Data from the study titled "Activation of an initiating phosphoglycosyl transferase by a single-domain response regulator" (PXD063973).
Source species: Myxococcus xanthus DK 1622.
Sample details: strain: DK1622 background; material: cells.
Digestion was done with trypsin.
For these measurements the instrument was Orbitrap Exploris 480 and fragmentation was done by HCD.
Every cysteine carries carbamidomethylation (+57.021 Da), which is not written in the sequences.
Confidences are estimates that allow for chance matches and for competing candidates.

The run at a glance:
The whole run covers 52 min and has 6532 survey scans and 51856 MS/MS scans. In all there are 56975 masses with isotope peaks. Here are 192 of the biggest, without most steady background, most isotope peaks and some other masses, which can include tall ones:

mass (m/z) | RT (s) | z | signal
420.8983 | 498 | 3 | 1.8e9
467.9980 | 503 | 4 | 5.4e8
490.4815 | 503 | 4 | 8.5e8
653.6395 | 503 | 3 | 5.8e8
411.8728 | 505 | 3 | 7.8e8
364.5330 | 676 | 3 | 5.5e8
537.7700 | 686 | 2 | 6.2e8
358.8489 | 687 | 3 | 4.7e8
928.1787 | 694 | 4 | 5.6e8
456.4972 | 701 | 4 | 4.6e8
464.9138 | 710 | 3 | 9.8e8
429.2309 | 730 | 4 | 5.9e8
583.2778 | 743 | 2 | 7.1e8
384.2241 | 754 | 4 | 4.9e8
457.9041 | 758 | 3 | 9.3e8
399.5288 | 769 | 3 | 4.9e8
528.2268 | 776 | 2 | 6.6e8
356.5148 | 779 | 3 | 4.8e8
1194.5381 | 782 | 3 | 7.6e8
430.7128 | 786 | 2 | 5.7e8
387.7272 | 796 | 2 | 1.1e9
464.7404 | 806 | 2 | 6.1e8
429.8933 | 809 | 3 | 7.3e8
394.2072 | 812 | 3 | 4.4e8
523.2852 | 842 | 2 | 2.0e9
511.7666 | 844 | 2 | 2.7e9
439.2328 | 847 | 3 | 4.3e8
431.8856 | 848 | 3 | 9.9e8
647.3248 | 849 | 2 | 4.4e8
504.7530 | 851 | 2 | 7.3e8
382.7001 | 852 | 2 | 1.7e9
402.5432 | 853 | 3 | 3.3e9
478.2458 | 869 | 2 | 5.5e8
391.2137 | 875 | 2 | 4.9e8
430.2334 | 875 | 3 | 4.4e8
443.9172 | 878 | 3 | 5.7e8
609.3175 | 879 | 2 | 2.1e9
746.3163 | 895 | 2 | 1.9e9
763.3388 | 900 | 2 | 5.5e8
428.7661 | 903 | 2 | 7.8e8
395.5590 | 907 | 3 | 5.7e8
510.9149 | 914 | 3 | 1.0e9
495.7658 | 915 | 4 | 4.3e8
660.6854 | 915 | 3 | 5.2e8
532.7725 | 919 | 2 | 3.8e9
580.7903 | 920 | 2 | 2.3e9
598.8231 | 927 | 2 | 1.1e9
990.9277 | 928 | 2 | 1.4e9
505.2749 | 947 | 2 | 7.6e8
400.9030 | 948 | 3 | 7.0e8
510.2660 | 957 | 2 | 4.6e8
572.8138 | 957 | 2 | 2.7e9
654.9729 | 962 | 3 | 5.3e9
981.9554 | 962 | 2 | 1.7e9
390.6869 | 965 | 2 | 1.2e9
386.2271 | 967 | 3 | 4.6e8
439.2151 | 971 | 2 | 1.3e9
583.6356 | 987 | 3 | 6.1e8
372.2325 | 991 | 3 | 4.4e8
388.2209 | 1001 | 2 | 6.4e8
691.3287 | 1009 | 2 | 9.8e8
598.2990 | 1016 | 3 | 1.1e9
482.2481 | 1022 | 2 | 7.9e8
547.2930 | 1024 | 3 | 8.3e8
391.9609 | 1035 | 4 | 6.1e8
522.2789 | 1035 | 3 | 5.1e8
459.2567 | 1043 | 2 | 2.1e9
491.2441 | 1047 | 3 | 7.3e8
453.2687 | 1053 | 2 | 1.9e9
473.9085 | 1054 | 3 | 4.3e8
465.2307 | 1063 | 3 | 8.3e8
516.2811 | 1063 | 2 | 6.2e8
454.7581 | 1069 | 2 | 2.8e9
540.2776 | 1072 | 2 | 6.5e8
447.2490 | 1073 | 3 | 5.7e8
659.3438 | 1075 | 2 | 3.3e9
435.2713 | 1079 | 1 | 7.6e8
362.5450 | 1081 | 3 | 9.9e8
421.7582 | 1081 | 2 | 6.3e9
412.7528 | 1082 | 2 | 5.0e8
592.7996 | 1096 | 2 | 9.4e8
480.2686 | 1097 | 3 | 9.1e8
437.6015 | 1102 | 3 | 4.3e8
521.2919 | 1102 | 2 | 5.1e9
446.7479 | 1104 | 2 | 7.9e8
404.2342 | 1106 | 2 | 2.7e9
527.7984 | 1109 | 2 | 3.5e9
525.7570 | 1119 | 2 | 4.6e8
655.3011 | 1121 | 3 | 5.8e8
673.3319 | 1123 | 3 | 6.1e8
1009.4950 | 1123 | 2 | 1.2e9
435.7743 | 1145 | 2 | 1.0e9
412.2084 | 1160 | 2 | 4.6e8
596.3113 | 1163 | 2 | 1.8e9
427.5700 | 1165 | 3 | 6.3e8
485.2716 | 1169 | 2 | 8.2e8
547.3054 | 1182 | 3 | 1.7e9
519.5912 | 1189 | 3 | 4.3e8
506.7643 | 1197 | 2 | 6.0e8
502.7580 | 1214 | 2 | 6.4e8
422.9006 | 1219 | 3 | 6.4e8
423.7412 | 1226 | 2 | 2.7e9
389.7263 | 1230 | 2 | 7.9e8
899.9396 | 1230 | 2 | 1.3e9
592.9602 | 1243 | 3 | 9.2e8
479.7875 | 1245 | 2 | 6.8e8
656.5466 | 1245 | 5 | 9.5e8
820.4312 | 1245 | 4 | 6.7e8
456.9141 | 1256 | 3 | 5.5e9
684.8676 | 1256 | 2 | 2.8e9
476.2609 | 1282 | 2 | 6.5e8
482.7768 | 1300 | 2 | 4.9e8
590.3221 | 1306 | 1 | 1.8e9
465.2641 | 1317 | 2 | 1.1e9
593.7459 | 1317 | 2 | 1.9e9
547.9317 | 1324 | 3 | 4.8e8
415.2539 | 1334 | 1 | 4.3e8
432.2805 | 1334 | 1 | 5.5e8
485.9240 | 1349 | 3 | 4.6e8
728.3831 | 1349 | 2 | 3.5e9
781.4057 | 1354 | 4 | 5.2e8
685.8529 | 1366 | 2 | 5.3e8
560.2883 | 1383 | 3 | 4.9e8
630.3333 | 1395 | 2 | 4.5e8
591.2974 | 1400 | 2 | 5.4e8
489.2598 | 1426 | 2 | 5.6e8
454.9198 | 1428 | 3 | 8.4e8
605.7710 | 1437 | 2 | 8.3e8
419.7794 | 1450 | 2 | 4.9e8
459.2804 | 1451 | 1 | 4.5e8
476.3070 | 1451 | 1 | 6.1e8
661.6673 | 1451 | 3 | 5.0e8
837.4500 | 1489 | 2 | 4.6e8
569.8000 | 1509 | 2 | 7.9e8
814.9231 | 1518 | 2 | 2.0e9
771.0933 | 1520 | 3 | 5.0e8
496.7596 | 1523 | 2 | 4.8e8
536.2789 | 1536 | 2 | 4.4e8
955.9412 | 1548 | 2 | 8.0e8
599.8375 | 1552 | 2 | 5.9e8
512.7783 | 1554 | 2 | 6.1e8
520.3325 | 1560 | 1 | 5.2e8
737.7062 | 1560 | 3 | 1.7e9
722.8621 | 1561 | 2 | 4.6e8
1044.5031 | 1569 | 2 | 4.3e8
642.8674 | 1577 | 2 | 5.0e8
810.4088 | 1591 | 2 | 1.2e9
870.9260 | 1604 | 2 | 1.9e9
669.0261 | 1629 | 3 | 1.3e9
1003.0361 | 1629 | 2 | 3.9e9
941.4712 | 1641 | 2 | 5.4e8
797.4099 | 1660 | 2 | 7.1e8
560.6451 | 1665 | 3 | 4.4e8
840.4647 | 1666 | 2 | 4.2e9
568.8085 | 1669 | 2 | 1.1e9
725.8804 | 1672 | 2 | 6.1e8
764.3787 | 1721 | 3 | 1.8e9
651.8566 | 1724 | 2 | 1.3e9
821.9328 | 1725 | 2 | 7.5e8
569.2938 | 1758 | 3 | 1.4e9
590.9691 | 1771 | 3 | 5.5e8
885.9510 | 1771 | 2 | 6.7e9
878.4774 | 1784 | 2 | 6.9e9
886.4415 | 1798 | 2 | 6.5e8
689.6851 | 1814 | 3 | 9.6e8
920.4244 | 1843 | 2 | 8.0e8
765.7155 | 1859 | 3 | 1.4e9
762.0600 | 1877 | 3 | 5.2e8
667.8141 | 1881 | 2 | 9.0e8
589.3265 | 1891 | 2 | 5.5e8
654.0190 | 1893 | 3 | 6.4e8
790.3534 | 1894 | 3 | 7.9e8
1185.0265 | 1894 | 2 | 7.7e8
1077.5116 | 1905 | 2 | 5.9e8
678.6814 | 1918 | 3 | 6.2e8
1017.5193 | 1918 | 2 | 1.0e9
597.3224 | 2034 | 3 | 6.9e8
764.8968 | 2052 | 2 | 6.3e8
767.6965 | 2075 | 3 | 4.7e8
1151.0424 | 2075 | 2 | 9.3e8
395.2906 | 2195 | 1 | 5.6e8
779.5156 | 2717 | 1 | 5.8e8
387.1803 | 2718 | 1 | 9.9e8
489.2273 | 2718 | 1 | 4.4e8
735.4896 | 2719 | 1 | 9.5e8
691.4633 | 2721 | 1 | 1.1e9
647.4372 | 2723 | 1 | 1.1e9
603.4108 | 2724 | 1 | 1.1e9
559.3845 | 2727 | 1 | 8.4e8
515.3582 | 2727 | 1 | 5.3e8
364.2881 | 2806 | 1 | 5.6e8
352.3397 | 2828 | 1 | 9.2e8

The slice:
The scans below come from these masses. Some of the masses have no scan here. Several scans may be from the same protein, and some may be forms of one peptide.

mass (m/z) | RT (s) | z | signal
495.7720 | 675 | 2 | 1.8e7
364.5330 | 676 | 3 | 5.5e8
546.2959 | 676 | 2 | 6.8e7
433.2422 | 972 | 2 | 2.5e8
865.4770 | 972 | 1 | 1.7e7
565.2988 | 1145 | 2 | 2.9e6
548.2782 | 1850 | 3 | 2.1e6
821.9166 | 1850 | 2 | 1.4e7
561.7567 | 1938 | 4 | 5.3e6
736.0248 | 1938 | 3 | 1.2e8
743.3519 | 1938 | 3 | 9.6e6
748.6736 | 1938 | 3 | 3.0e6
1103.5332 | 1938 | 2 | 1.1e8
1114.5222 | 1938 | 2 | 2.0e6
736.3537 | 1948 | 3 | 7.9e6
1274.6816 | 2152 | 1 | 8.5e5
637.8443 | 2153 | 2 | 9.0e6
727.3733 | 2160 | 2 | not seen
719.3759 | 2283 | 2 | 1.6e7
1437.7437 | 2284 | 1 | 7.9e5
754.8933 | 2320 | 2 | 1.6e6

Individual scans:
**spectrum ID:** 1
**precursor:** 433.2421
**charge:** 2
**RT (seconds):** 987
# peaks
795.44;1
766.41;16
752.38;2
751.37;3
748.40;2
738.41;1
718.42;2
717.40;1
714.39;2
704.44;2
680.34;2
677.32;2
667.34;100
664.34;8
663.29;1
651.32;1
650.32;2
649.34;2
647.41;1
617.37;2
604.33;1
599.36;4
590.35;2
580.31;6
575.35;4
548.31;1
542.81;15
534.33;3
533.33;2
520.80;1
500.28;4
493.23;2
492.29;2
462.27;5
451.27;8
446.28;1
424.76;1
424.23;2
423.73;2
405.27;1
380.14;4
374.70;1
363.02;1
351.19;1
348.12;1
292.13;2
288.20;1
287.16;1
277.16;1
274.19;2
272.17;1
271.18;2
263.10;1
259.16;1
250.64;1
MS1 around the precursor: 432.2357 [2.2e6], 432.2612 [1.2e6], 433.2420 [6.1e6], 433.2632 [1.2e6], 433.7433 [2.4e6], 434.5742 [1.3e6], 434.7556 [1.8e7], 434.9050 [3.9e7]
Assignments: 288.20 [y2], 451.27 [y3], 580.31 [y4], 667.34 [y5], 766.41 [y6], 271.18 [y2-NH3], 649.34 [y5-H2O], 650.32 [y5-NH3], 748.40 [y6-H2O], 374.70 [y6-H2O^2+], 424.23 [p-H2O^2+], 277.16 [internal-YL], 380.14 [internal-SEY]
Proposed sequence: VVSEYLR (prob. 0.99)

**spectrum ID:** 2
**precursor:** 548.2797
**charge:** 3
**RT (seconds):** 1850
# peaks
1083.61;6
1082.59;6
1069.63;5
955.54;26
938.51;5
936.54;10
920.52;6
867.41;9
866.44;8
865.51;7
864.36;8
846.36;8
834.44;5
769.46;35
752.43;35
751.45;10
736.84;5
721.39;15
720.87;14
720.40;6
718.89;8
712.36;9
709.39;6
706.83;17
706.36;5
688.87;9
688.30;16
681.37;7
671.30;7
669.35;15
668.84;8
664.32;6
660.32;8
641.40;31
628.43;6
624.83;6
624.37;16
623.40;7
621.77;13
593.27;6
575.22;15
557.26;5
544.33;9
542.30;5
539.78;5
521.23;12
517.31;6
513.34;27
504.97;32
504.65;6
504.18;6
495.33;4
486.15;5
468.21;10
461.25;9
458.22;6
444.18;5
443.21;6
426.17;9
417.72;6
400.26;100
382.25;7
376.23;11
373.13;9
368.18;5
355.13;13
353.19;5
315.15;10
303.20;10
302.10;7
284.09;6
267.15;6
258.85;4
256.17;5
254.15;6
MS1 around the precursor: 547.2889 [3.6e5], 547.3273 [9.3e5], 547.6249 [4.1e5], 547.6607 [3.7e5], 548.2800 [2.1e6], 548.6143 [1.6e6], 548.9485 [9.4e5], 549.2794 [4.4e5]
Assignments: 303.20 [y3], 400.26 [y4], 513.34 [y5], 641.40 [y6], 769.46 [y7], 955.54 [y8], 720.87 [y13^2+], 504.18 [b5], 575.22 [b6], 688.30 [b7], 382.25 [y4-H2O], 624.37 [y6-NH3], 752.43 [y7-NH3], 938.51 [y8-NH3], 712.36 [y13-NH3^2+], 254.15 [internal-PVG], 284.09 [internal-EGD-H2O], 302.10 [internal-EGD], 315.15 [internal-WQ], 373.13 [internal-EGDA], 443.21 [internal-WQQ]
Proposed sequence: AMEGDALWQQLPVGK (prob. 0.99)

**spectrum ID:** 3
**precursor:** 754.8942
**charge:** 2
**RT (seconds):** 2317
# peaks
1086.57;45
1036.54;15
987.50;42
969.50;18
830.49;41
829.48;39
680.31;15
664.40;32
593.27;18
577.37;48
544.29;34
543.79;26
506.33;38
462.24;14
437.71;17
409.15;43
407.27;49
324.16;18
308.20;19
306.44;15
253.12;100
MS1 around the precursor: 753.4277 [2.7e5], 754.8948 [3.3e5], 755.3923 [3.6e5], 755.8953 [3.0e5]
Assignments: 253.12 [y2], 324.16 [y3], 829.48 [y8], 409.15 [b3], 593.27 [b5], 680.31 [b6], 987.50 [b9], 1086.57 [b10], 969.50 [b9-H2O], 308.20 [internal-PPL], 407.27 [internal-PPLV], 462.24 [internal-NYLA], 506.33 [internal-PPLVV], 577.37 [internal-PPLVVA], 830.49 [y8 isotope]
Proposed sequence: MNYLASPPLVVAYA (prob. 0.99)

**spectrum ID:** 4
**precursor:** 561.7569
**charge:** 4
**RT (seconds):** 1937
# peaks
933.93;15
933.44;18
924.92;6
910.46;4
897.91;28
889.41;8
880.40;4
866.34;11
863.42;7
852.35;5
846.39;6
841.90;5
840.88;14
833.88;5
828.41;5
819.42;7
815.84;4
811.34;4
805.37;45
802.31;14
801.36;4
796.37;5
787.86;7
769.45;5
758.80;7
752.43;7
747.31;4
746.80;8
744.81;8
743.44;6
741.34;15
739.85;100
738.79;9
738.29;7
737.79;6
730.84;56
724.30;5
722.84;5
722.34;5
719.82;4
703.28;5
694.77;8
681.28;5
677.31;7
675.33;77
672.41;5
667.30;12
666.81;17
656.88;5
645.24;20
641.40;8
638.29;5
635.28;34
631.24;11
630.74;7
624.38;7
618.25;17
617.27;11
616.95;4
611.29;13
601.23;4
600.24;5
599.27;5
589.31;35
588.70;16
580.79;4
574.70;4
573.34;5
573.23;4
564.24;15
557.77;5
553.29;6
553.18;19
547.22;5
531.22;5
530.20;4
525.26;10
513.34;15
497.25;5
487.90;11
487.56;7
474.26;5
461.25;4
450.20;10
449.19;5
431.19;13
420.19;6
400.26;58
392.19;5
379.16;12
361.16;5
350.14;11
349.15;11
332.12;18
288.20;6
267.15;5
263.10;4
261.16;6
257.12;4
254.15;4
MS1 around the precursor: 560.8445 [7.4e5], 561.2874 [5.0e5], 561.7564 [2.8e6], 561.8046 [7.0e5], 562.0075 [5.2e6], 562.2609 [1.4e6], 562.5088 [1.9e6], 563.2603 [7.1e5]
Assignments: no assignments
Proposed sequence: unassigned

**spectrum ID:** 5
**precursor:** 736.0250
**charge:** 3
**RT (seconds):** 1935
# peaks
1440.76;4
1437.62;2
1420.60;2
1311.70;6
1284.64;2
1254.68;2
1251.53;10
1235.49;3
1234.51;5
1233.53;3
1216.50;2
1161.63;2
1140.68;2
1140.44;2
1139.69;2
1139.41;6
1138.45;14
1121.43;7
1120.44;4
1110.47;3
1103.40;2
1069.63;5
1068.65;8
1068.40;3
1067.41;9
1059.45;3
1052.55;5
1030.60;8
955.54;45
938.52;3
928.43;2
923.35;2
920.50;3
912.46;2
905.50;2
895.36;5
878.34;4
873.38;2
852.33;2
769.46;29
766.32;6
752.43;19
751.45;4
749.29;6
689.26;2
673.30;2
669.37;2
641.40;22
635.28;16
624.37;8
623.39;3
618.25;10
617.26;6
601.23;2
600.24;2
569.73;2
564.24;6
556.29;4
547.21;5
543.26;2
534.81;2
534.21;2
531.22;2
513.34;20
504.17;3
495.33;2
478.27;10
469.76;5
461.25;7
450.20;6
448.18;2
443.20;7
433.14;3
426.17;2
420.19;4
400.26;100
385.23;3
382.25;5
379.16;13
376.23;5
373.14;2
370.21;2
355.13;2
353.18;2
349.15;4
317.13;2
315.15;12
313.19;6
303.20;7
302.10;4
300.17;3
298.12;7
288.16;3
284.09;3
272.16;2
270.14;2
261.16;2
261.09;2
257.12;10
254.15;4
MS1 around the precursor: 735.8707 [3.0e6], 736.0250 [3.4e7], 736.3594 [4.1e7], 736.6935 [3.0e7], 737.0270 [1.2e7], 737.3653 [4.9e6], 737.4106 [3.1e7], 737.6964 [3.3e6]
Against scan 2, the neutral mass is about 563.24 Da heavier. The peaks in common include that scan's y3, y4, y5, y6, y7 and y8. Shifted by that mass: scan 2's b5 to 1067.41 (b10 here), b6 to 1138.45 (b11 here), b7 to 1251.53 (b12 here).
Assignments: 303.20 [y3], 400.26 [y4], 513.34 [y5], 641.40 [y6], 769.46 [y7], 385.23 [y7^2+], 955.54 [y8], 478.27 [y8^2+], 534.81 [y9^2+], 1254.68 [y11], 1311.70 [y12], 1440.76 [y13], 379.16 [b3], 450.20 [b4], 564.24 [b5], 635.28 [b6], 766.32 [b7], 895.36 [b8], 1067.41 [b10], 1138.45 [b11], 1251.53 [b12], 1437.62 [b13], 382.25 [y4-H2O], 624.37 [y6-NH3], 752.43 [y7-NH3], 938.52 [y8-NH3], 469.76 [y8-NH3^2+], 547.21 [b5-NH3], 617.26 [b6-H2O], 618.25 [b6-NH3], 749.29 [b7-NH3], 878.34 [b8-NH3], 1120.44 [b11-H2O], 1121.43 [b11-NH3], 1233.53 [b12-H2O], 1234.51 [b12-NH3], 1420.60 [b13-NH3], 254.15 [internal-PVG], 257.12 [internal-QQ], 261.09 [internal-ME], 284.09 [internal-EGD-H2O], 300.17 [internal-LW], 302.10 [internal-EGD], 315.15 [internal-WQ], 317.13 [internal-NAM], 349.15 [internal-YAN], 370.21 [internal-QQL], 373.14 [internal-EGDA], 420.19 [internal-YANA], 433.14 [internal-MEGD], 443.20 [internal-WQQ], 556.29 [internal-LWQQ]
Proposed sequence: SQYANAMEGDALWQQLPVGK (prob. 0.99)

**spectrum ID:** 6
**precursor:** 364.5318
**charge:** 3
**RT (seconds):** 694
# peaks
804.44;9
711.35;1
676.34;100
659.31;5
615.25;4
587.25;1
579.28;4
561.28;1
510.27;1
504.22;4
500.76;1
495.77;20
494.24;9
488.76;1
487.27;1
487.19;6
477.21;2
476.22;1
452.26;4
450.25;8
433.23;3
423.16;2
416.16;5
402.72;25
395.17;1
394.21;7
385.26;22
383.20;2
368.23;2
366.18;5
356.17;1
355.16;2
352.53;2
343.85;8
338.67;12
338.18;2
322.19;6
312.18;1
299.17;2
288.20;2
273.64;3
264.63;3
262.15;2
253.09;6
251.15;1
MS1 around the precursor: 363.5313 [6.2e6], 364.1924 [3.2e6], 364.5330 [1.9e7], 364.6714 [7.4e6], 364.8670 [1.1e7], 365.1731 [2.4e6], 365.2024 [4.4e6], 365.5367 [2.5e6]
Assignments: 322.19 [y2], 450.25 [y3], 579.28 [y4], 676.34 [y5], 338.67 [y5^2+], 804.44 [y6], 402.72 [y6^2+], 452.26 [y7^2+], 495.77 [y8^2+], 561.28 [y4-H2O], 659.31 [y5-NH3], 394.21 [y6-NH3^2+], 355.16 [internal-PEQ]
Proposed sequence: TSVKPEQFR (prob. 0.99)

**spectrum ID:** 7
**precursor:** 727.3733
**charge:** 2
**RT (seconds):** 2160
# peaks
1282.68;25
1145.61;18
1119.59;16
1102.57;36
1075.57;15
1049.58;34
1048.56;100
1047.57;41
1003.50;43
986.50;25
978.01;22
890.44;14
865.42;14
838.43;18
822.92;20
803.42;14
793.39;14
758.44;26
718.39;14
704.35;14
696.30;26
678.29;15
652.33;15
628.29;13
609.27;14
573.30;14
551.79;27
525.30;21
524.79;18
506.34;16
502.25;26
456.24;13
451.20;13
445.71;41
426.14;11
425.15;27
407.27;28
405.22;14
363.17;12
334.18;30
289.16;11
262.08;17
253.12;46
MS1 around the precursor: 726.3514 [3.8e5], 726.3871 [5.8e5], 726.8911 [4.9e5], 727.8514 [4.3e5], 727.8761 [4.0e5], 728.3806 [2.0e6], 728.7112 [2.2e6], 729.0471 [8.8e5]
Assignments: 253.12 [y2], 262.08 [b2], 425.15 [b3], 609.27 [b5], 1003.50 [b9], 1102.57 [b10], 334.18 [y3-H2O], 678.29 [b6-H2O], 407.27 [internal-PPLV], 506.34 [internal-PPLVV]
Proposed sequence: M[+15.9949]NYLASPPLVVAY (prob. 0.99)

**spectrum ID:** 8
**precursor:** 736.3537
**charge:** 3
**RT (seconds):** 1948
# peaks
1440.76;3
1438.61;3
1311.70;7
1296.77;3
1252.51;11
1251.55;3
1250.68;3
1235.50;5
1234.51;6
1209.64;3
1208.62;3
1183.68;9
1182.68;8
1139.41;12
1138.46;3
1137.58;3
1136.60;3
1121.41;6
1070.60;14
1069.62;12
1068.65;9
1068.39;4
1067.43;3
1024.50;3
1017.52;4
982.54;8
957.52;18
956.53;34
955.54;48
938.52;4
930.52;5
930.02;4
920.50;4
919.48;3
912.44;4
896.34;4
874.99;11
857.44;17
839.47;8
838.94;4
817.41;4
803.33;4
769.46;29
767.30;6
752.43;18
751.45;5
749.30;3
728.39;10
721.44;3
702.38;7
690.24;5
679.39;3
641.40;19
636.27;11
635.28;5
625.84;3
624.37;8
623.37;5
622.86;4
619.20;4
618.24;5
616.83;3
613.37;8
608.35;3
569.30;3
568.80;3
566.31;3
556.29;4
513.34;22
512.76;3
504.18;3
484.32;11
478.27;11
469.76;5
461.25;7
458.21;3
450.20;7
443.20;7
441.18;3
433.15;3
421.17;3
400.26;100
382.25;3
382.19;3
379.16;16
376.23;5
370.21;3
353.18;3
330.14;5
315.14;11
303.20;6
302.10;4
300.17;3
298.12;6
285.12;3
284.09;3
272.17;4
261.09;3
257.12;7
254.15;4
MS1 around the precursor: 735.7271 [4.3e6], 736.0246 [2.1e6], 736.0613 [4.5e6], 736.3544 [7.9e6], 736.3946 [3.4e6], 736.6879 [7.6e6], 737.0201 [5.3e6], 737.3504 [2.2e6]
Relative to scan 5, this peptide measures about 0.99 Da heavier. Recurring here: that scan's y4, y5, y6, y7, y8, y8^2+, y12 and y13. Moved by the same mass: that scan's b6 to 636.27, b7 to 767.30, b8 to 896.34, b10 to 1068.39, b12 to 1252.51.
Assignments: 303.20 [y3], 400.26 [y4], 513.34 [y5], 641.40 [y6], 769.46 [y7], 955.54 [y8], 478.27 [y8^2+], 1311.70 [y12], 1440.76 [y13], 379.16 [b3], 450.20 [b4], 636.27 [b6], 767.30 [b7], 896.34 [b8], 1068.39 [b10], 1252.51 [b12], 382.25 [y4-H2O], 624.37 [y6-NH3], 752.43 [y7-NH3], 938.52 [y8-NH3], 469.76 [y8-NH3^2+], 749.30 [b7-H2O], 1121.41 [b11-H2O], 1234.51 [b12-H2O], 1235.50 [b12-NH3], 254.15 [internal-PVG], 257.12 [internal-QQ], 261.09 [internal-ME], 284.09 [internal-EGD-H2O], 300.17 [internal-LW], 302.10 [internal-EGD], 315.14 [internal-WQ], 370.21 [internal-QQL], 421.17 [internal-YAN[+0.9840]A], 443.20 [internal-WQQ], 556.29 [internal-LWQQ]
Proposed sequence: SQYAN[+0.9840]AMEGDALWQQLPVGK (prob. 0.95)

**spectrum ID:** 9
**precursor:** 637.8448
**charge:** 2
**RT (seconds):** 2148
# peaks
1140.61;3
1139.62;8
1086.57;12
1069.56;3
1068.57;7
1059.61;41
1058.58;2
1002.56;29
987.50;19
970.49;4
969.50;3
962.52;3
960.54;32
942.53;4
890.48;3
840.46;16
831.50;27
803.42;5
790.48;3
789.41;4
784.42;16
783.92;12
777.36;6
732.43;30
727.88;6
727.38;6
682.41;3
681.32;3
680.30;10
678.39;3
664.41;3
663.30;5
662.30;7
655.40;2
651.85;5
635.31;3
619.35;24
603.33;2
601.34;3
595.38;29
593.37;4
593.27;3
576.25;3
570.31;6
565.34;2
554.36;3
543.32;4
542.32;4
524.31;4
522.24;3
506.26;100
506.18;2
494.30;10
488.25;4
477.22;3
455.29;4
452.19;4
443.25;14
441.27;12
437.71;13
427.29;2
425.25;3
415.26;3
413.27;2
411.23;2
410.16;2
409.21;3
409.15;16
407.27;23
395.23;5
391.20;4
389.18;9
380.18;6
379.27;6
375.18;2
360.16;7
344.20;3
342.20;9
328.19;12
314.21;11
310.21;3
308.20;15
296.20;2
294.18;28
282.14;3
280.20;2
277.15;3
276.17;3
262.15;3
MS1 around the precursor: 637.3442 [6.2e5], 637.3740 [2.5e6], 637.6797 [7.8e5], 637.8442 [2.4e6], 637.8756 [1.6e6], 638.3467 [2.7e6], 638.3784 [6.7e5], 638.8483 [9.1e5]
Compared with scan 3, the neutral mass is about 234.10 Da lighter. Recurring here: scan 3's b3, b5, b6, b9 and b10. Shifted by that mass: that scan's y8 to 595.38 (y6 here).
Assignments: 595.38 [y6], 682.41 [y7], 409.15 [b3], 522.24 [b4], 593.27 [b5], 680.30 [b6], 777.36 [b7], 987.50 [b9], 1086.57 [b10], 664.41 [y7-H2O], 576.25 [b5-NH3], 662.30 [b6-H2O], 969.50 [b9-H2O]
Proposed sequence: MNYLASPPLVVA (prob. 0.99)

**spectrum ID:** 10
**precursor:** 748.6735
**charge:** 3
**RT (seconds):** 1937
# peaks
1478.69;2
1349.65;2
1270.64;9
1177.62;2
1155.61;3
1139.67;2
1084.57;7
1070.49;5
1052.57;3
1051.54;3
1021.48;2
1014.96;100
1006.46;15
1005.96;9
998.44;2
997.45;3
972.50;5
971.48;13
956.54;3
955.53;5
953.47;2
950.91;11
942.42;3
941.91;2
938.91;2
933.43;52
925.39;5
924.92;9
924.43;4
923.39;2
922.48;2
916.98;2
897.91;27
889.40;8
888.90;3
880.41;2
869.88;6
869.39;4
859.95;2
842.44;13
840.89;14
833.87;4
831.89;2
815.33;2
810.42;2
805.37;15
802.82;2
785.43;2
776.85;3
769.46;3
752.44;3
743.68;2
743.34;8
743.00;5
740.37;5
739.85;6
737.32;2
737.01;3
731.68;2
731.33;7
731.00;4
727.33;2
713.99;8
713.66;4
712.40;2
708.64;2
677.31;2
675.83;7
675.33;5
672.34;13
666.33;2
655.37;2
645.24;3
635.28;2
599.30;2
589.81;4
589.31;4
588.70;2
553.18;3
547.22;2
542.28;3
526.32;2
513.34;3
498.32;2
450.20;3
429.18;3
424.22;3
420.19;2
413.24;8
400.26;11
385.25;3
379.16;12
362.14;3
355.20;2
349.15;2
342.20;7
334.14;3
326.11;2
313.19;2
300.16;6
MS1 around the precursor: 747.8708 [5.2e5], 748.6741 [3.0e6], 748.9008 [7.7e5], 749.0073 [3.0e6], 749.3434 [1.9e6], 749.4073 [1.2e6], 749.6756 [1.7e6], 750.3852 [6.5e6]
Relative to scan 5, the neutral mass is about 37.95 Da heavier. Shared peaks include that scan's b3, b4, b6, y4, y5, y7 and y8. Moved by the same mass: that scan's y12 to 1349.65, y13 to 1478.69.
Assignments: 400.26 [y4], 513.34 [y5], 769.46 [y7], 955.53 [y8], 1139.67 [y10], 1349.65 [y12], 675.33 [y12^2+], 1478.69 [y13], 739.85 [y13^2+], 805.37 [y14^2+], 840.89 [y15^2+], 897.91 [y16^2+], 933.43 [y17^2+], 1014.96 [y18^2+], 379.16 [b3], 450.20 [b4], 635.28 [b6], 752.44 [y7-NH3], 666.33 [y12-H2O^2+], 731.33 [y13-NH3^2+], 831.89 [y15-H2O^2+], 888.90 [y16-H2O^2+], 889.40 [y16-NH3^2+], 924.43 [y17-H2O^2+], 924.92 [y17-NH3^2+], 1005.96 [y18-H2O^2+], 1006.46 [y18-NH3^2+], 1070.49 [y19-NH3^2+], 362.14 [b3-NH3], 547.22 [b5-NH3], 743.00 [p-NH3^3+], 349.15 [internal-YAN], 420.19 [internal-YANA], 675.83 [y12^2+ isotope], 743.34 [p-NH3^3+ isotope]
Proposed sequence: SQYANAMEGDALWQQLPVGK with a calcium ion in place of two protons (+37.947 Da); the site is not settled (prob. 0.90)

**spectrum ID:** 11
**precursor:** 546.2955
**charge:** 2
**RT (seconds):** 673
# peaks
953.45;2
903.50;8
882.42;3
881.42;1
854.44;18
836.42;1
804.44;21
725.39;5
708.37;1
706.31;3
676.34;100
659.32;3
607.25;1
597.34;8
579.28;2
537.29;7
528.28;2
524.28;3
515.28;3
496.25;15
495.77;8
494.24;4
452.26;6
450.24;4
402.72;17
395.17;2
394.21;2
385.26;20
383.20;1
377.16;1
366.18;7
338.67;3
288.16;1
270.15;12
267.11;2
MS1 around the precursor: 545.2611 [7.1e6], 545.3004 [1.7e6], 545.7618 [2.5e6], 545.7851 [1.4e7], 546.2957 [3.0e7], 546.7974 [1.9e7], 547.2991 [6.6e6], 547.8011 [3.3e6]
The same neutral mass as scan 6, in a different charge state and at about the same time. Recurring here: that scan's y3, y4, y5, y5^2+, y6, y6^2+, y7^2+ and y8^2+.
Assignments: 450.24 [y3], 579.28 [y4], 676.34 [y5], 338.67 [y5^2+], 804.44 [y6], 402.72 [y6^2+], 903.50 [y7], 452.26 [y7^2+], 495.77 [y8^2+], 288.16 [b3], 659.32 [y5-NH3], 394.21 [y6-NH3^2+], 270.15 [b3-H2O], 537.29 [p-H2O^2+]
Proposed sequence: TSVKPEQFR (prob. 0.99)
Apparently also in the isolation window: VHEQPDPLR [z=2] - 366.18 [b3], 385.26 [y3], 494.24 [b4], 597.34 [y5], 706.31 [b6], 725.39 [y6], 854.44 [y7]

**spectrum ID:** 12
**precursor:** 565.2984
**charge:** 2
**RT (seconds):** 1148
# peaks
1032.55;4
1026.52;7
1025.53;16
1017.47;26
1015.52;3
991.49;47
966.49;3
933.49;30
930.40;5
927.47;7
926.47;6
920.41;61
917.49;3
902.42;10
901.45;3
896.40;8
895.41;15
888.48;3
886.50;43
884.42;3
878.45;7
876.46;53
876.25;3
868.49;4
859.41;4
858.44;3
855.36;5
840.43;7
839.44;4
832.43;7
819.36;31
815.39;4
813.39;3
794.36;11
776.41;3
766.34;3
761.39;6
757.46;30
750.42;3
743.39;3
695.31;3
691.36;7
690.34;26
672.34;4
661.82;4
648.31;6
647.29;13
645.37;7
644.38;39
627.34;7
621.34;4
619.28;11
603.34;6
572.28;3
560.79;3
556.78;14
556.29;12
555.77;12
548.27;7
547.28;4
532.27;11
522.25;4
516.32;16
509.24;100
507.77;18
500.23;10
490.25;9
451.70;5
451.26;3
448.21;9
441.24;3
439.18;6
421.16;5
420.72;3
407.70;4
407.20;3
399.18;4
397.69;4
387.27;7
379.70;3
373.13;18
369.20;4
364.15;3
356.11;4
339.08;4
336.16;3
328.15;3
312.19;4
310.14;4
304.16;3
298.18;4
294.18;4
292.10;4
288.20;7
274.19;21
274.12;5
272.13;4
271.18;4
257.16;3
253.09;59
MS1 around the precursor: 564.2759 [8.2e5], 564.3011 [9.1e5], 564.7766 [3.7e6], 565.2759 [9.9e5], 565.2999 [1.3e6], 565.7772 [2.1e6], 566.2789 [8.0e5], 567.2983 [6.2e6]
Assignments: 288.20 [y2], 387.27 [y3], 516.32 [y4], 644.38 [y5], 757.46 [y6], 886.50 [y7], 373.13 [b3], 271.18 [y2-NH3], 627.34 [y5-NH3], 868.49 [y7-H2O], 356.11 [b3-NH3], 556.29 [p-H2O^2+], 556.78 [p-NH3^2+]
Proposed sequence: NEEIQEVIR (prob. 0.99)

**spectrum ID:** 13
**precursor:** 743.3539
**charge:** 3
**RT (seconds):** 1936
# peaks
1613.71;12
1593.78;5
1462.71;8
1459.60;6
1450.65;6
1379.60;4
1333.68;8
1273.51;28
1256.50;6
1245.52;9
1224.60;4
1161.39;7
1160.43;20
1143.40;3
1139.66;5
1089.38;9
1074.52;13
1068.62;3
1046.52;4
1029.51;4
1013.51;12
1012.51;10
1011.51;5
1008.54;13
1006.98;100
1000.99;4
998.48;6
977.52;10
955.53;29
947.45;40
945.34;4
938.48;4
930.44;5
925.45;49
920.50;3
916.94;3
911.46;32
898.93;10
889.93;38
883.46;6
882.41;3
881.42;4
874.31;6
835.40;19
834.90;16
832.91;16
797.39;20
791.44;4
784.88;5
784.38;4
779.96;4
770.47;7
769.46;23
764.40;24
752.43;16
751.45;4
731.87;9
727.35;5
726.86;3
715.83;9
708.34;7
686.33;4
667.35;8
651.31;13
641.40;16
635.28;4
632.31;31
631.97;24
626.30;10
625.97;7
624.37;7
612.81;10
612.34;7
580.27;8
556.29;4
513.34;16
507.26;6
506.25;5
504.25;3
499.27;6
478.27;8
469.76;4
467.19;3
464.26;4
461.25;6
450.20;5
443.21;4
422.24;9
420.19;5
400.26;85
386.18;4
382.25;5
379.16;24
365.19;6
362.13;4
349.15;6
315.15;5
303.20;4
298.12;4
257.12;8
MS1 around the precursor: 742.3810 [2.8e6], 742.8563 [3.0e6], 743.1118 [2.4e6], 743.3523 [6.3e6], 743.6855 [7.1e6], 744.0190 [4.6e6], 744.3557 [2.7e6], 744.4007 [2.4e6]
Relative to scan 5, the neutral mass is about 21.99 Da heavier. Shared peaks include scan 5's b6, y3, y4, y5, y6, y7, y8 and y8^2+. Shifted by that mass: scan 5's b10 to 1089.38, b11 to 1160.43, b12 to 1273.51, b13 to 1459.60, y12 to 1333.68.
Assignments: 303.20 [y3], 400.26 [y4], 513.34 [y5], 641.40 [y6], 769.46 [y7], 955.53 [y8], 478.27 [y8^2+], 1068.62 [y9], 1139.66 [y10], 1333.68 [y12], 667.35 [y12^2+], 731.87 [y13^2+], 1593.78 [y14], 797.39 [y14^2+], 832.91 [y15^2+], 889.93 [y16^2+], 925.45 [y17^2+], 1006.98 [y18^2+], 379.16 [b3], 450.20 [b4], 635.28 [b6], 1089.38 [b10], 1160.43 [b11], 1273.51 [b12], 1459.60 [b13], 382.25 [y4-H2O], 624.37 [y6-NH3], 752.43 [y7-NH3], 469.76 [y8-NH3^2+], 881.42 [y16-NH3^2+], 916.94 [y17-NH3^2+], 998.48 [y18-NH3^2+], 362.13 [b3-NH3], 1143.40 [b11-NH3], 1256.50 [b12-NH3], 1245.52 [a12], 257.12 [internal-QQ], 315.15 [internal-WQ], 349.15 [internal-YAN], 420.19 [internal-YANA], 443.21 [internal-WQQ], 499.27 [internal-ALWQ], 556.29 [internal-LWQQ]
Proposed sequence: SQYANAMEGDALWQQLPVGK with a sodium ion in place of a proton (+21.982 Da) (unlocalised) (prob. 0.90)

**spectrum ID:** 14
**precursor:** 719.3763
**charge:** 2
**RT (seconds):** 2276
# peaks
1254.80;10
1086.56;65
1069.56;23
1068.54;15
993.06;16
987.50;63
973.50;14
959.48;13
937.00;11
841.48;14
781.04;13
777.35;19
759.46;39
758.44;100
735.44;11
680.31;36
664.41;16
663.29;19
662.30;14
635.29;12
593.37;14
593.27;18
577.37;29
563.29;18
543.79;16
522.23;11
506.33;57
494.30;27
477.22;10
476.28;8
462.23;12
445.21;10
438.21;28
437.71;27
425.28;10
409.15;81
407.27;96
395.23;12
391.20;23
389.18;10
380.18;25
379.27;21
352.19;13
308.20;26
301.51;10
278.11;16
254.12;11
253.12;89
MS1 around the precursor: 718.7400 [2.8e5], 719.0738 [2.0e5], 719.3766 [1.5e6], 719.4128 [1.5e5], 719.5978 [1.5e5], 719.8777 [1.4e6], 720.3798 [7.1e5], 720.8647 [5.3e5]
Against scan 7, this peptide measures about 15.99 Da lighter. Recurring here: scan 7's y2. Moved by the same mass: scan 7's b3 to 409.15, b5 to 593.27, b9 to 987.50, b10 to 1086.56.
Assignments: 253.12 [y2], 352.19 [y3], 758.44 [y7], 409.15 [b3], 593.27 [b5], 680.31 [b6], 777.35 [b7], 987.50 [b9], 1086.56 [b10], 662.30 [b6-H2O], 278.11 [internal-NY], 308.20 [internal-PPL], 391.20 [internal-NYL], 395.23 [internal-SPPL], 407.27 [internal-PPLV], 462.23 [internal-NYLA], 506.33 [internal-PPLVV], 577.37 [internal-PPLVVA]
Proposed sequence: MNYLASPPLVVAY (prob. 0.99)

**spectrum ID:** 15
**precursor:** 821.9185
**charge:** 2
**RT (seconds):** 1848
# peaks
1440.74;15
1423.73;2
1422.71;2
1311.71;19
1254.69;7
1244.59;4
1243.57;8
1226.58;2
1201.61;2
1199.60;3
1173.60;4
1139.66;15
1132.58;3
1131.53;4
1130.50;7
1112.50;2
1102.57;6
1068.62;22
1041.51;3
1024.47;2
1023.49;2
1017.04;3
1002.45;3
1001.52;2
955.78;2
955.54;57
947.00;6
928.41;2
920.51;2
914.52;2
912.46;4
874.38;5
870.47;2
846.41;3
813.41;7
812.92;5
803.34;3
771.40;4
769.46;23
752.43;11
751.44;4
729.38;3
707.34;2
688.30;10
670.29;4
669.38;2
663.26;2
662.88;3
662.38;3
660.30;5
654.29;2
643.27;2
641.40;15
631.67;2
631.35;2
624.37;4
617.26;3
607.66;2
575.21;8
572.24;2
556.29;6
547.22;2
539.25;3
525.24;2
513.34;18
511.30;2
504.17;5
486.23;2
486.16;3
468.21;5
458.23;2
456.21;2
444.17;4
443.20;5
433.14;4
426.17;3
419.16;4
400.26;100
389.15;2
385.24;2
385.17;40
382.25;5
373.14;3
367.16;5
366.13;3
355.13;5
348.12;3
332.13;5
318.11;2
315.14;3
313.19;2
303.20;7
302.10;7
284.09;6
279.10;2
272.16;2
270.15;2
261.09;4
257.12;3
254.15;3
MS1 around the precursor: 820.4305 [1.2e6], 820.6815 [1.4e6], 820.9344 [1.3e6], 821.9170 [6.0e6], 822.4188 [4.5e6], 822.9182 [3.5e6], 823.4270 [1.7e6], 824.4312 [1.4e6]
The same neutral mass as scan 2, at another charge and at about the same time. The peaks in common include that scan's b6, b7, y3, y4, y5, y6, y7 and y8.
Assignments: 303.20 [y3], 400.26 [y4], 513.34 [y5], 641.40 [y6], 769.46 [y7], 385.24 [y7^2+], 955.54 [y8], 1068.62 [y9], 1139.66 [y10], 1254.69 [y11], 1311.71 [y12], 1440.74 [y13], 332.13 [b3], 389.15 [b4], 504.17 [b5], 575.21 [b6], 688.30 [b7], 874.38 [b8], 1002.45 [b9], 1130.50 [b10], 1243.57 [b11], 382.25 [y4-H2O], 624.37 [y6-NH3], 752.43 [y7-NH3], 1423.73 [y13-NH3], 486.16 [b5-H2O], 670.29 [b7-H2O], 1112.50 [b10-H2O], 547.22 [a6], 660.30 [a7], 812.92 [p-H2O^2+], 813.41 [p-NH3^2+], 254.15 [internal-PVG], 257.12 [internal-QQ], 261.09 [internal-ME], 284.09 [internal-EGD-H2O], 302.10 [internal-EGD], 318.11 [internal-MEG], 373.14 [internal-EGDA], 433.14 [internal-MEGD], 486.23 [internal-DALW], 556.29 [internal-LWQQ]
Proposed sequence: AMEGDALWQQLPVGK (prob. 0.99)

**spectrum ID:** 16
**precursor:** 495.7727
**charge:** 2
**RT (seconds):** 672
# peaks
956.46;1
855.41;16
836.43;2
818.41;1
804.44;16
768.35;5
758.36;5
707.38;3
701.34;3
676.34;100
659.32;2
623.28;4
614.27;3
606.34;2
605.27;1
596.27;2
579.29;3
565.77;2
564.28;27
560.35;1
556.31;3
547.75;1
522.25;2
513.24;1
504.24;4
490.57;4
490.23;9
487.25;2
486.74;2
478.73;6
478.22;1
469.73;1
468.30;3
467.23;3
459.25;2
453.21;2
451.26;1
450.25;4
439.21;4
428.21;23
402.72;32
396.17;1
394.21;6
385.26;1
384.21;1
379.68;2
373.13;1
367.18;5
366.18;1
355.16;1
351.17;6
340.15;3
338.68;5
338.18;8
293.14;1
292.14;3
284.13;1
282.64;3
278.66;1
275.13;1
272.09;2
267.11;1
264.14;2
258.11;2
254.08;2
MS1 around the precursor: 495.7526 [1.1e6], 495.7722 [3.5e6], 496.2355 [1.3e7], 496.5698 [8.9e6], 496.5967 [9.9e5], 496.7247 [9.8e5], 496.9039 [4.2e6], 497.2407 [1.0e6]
Compared with scan 6, the neutral mass is about 101.04 Da lighter. The two peak together, so the shorter may have broken off the longer in the ion source. Shared peaks include scan 6's y3, y4, y5, y5^2+, y6 and y6^2+.
Assignments: 450.25 [y3], 579.29 [y4], 676.34 [y5], 338.68 [y5^2+], 804.44 [y6], 402.72 [y6^2+], 659.32 [y5-NH3], 394.21 [y6-NH3^2+], 258.11 [internal-EQ], 355.16 [internal-PEQ]
Proposed sequence: SVKPEQFR (prob. 0.95)

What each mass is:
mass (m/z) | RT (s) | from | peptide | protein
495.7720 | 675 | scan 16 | SVKPEQFR | acnA
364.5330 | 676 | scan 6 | TSVKPEQFR | acnA
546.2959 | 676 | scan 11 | TSVKPEQFR | acnA
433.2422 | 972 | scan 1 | VVSEYLR | acnA
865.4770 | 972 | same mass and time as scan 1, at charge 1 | VVSEYLR | acnA
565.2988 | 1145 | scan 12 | NEEIQEVIR | acnA
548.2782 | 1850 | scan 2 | AMEGDALWQQLPVGK | acnA
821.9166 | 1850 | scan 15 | AMEGDALWQQLPVGK | acnA
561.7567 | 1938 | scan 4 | unknown | -
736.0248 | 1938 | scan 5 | SQYANAMEGDALWQQLPVGK | acnA
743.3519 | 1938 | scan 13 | SQYANAMEGDALWQQLPVGK + a sodium ion in place of a proton (+21.982 Da) (site open) | acnA
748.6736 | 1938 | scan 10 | SQYANAMEGDALWQQLPVGK, carrying a calcium ion in place of two protons (+37.947 Da) at an undetermined site | acnA
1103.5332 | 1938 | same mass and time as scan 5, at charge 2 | SQYANAMEGDALWQQLPVGK | acnA
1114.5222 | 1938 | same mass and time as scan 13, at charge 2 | SQYANAMEGDALWQQLPVGK with a sodium ion in place of a proton (+21.982 Da); the site is not settled | acnA
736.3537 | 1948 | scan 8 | SQYAN[+0.9840]AMEGDALWQQLPVGK | acnA
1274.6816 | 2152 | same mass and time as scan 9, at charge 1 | MNYLASPPLVVA | acnA
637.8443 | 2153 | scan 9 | MNYLASPPLVVA | acnA
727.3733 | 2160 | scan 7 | M[+15.9949]NYLASPPLVVAY | acnA
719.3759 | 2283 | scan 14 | MNYLASPPLVVAY | acnA
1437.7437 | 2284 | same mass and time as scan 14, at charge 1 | MNYLASPPLVVAY | acnA
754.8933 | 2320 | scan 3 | MNYLASPPLVVAYA | acnA

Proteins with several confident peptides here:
- Scans 1, 2, 3, 5, 6, 7, 8, 9, 10, 11, 12, 13, 14, 15 and 16: 9 peptides of Aconitate hydratase (acnA, Q1DCK3). These scans cover residues 491-497, 562-575 and 607-644 of its 909 residues.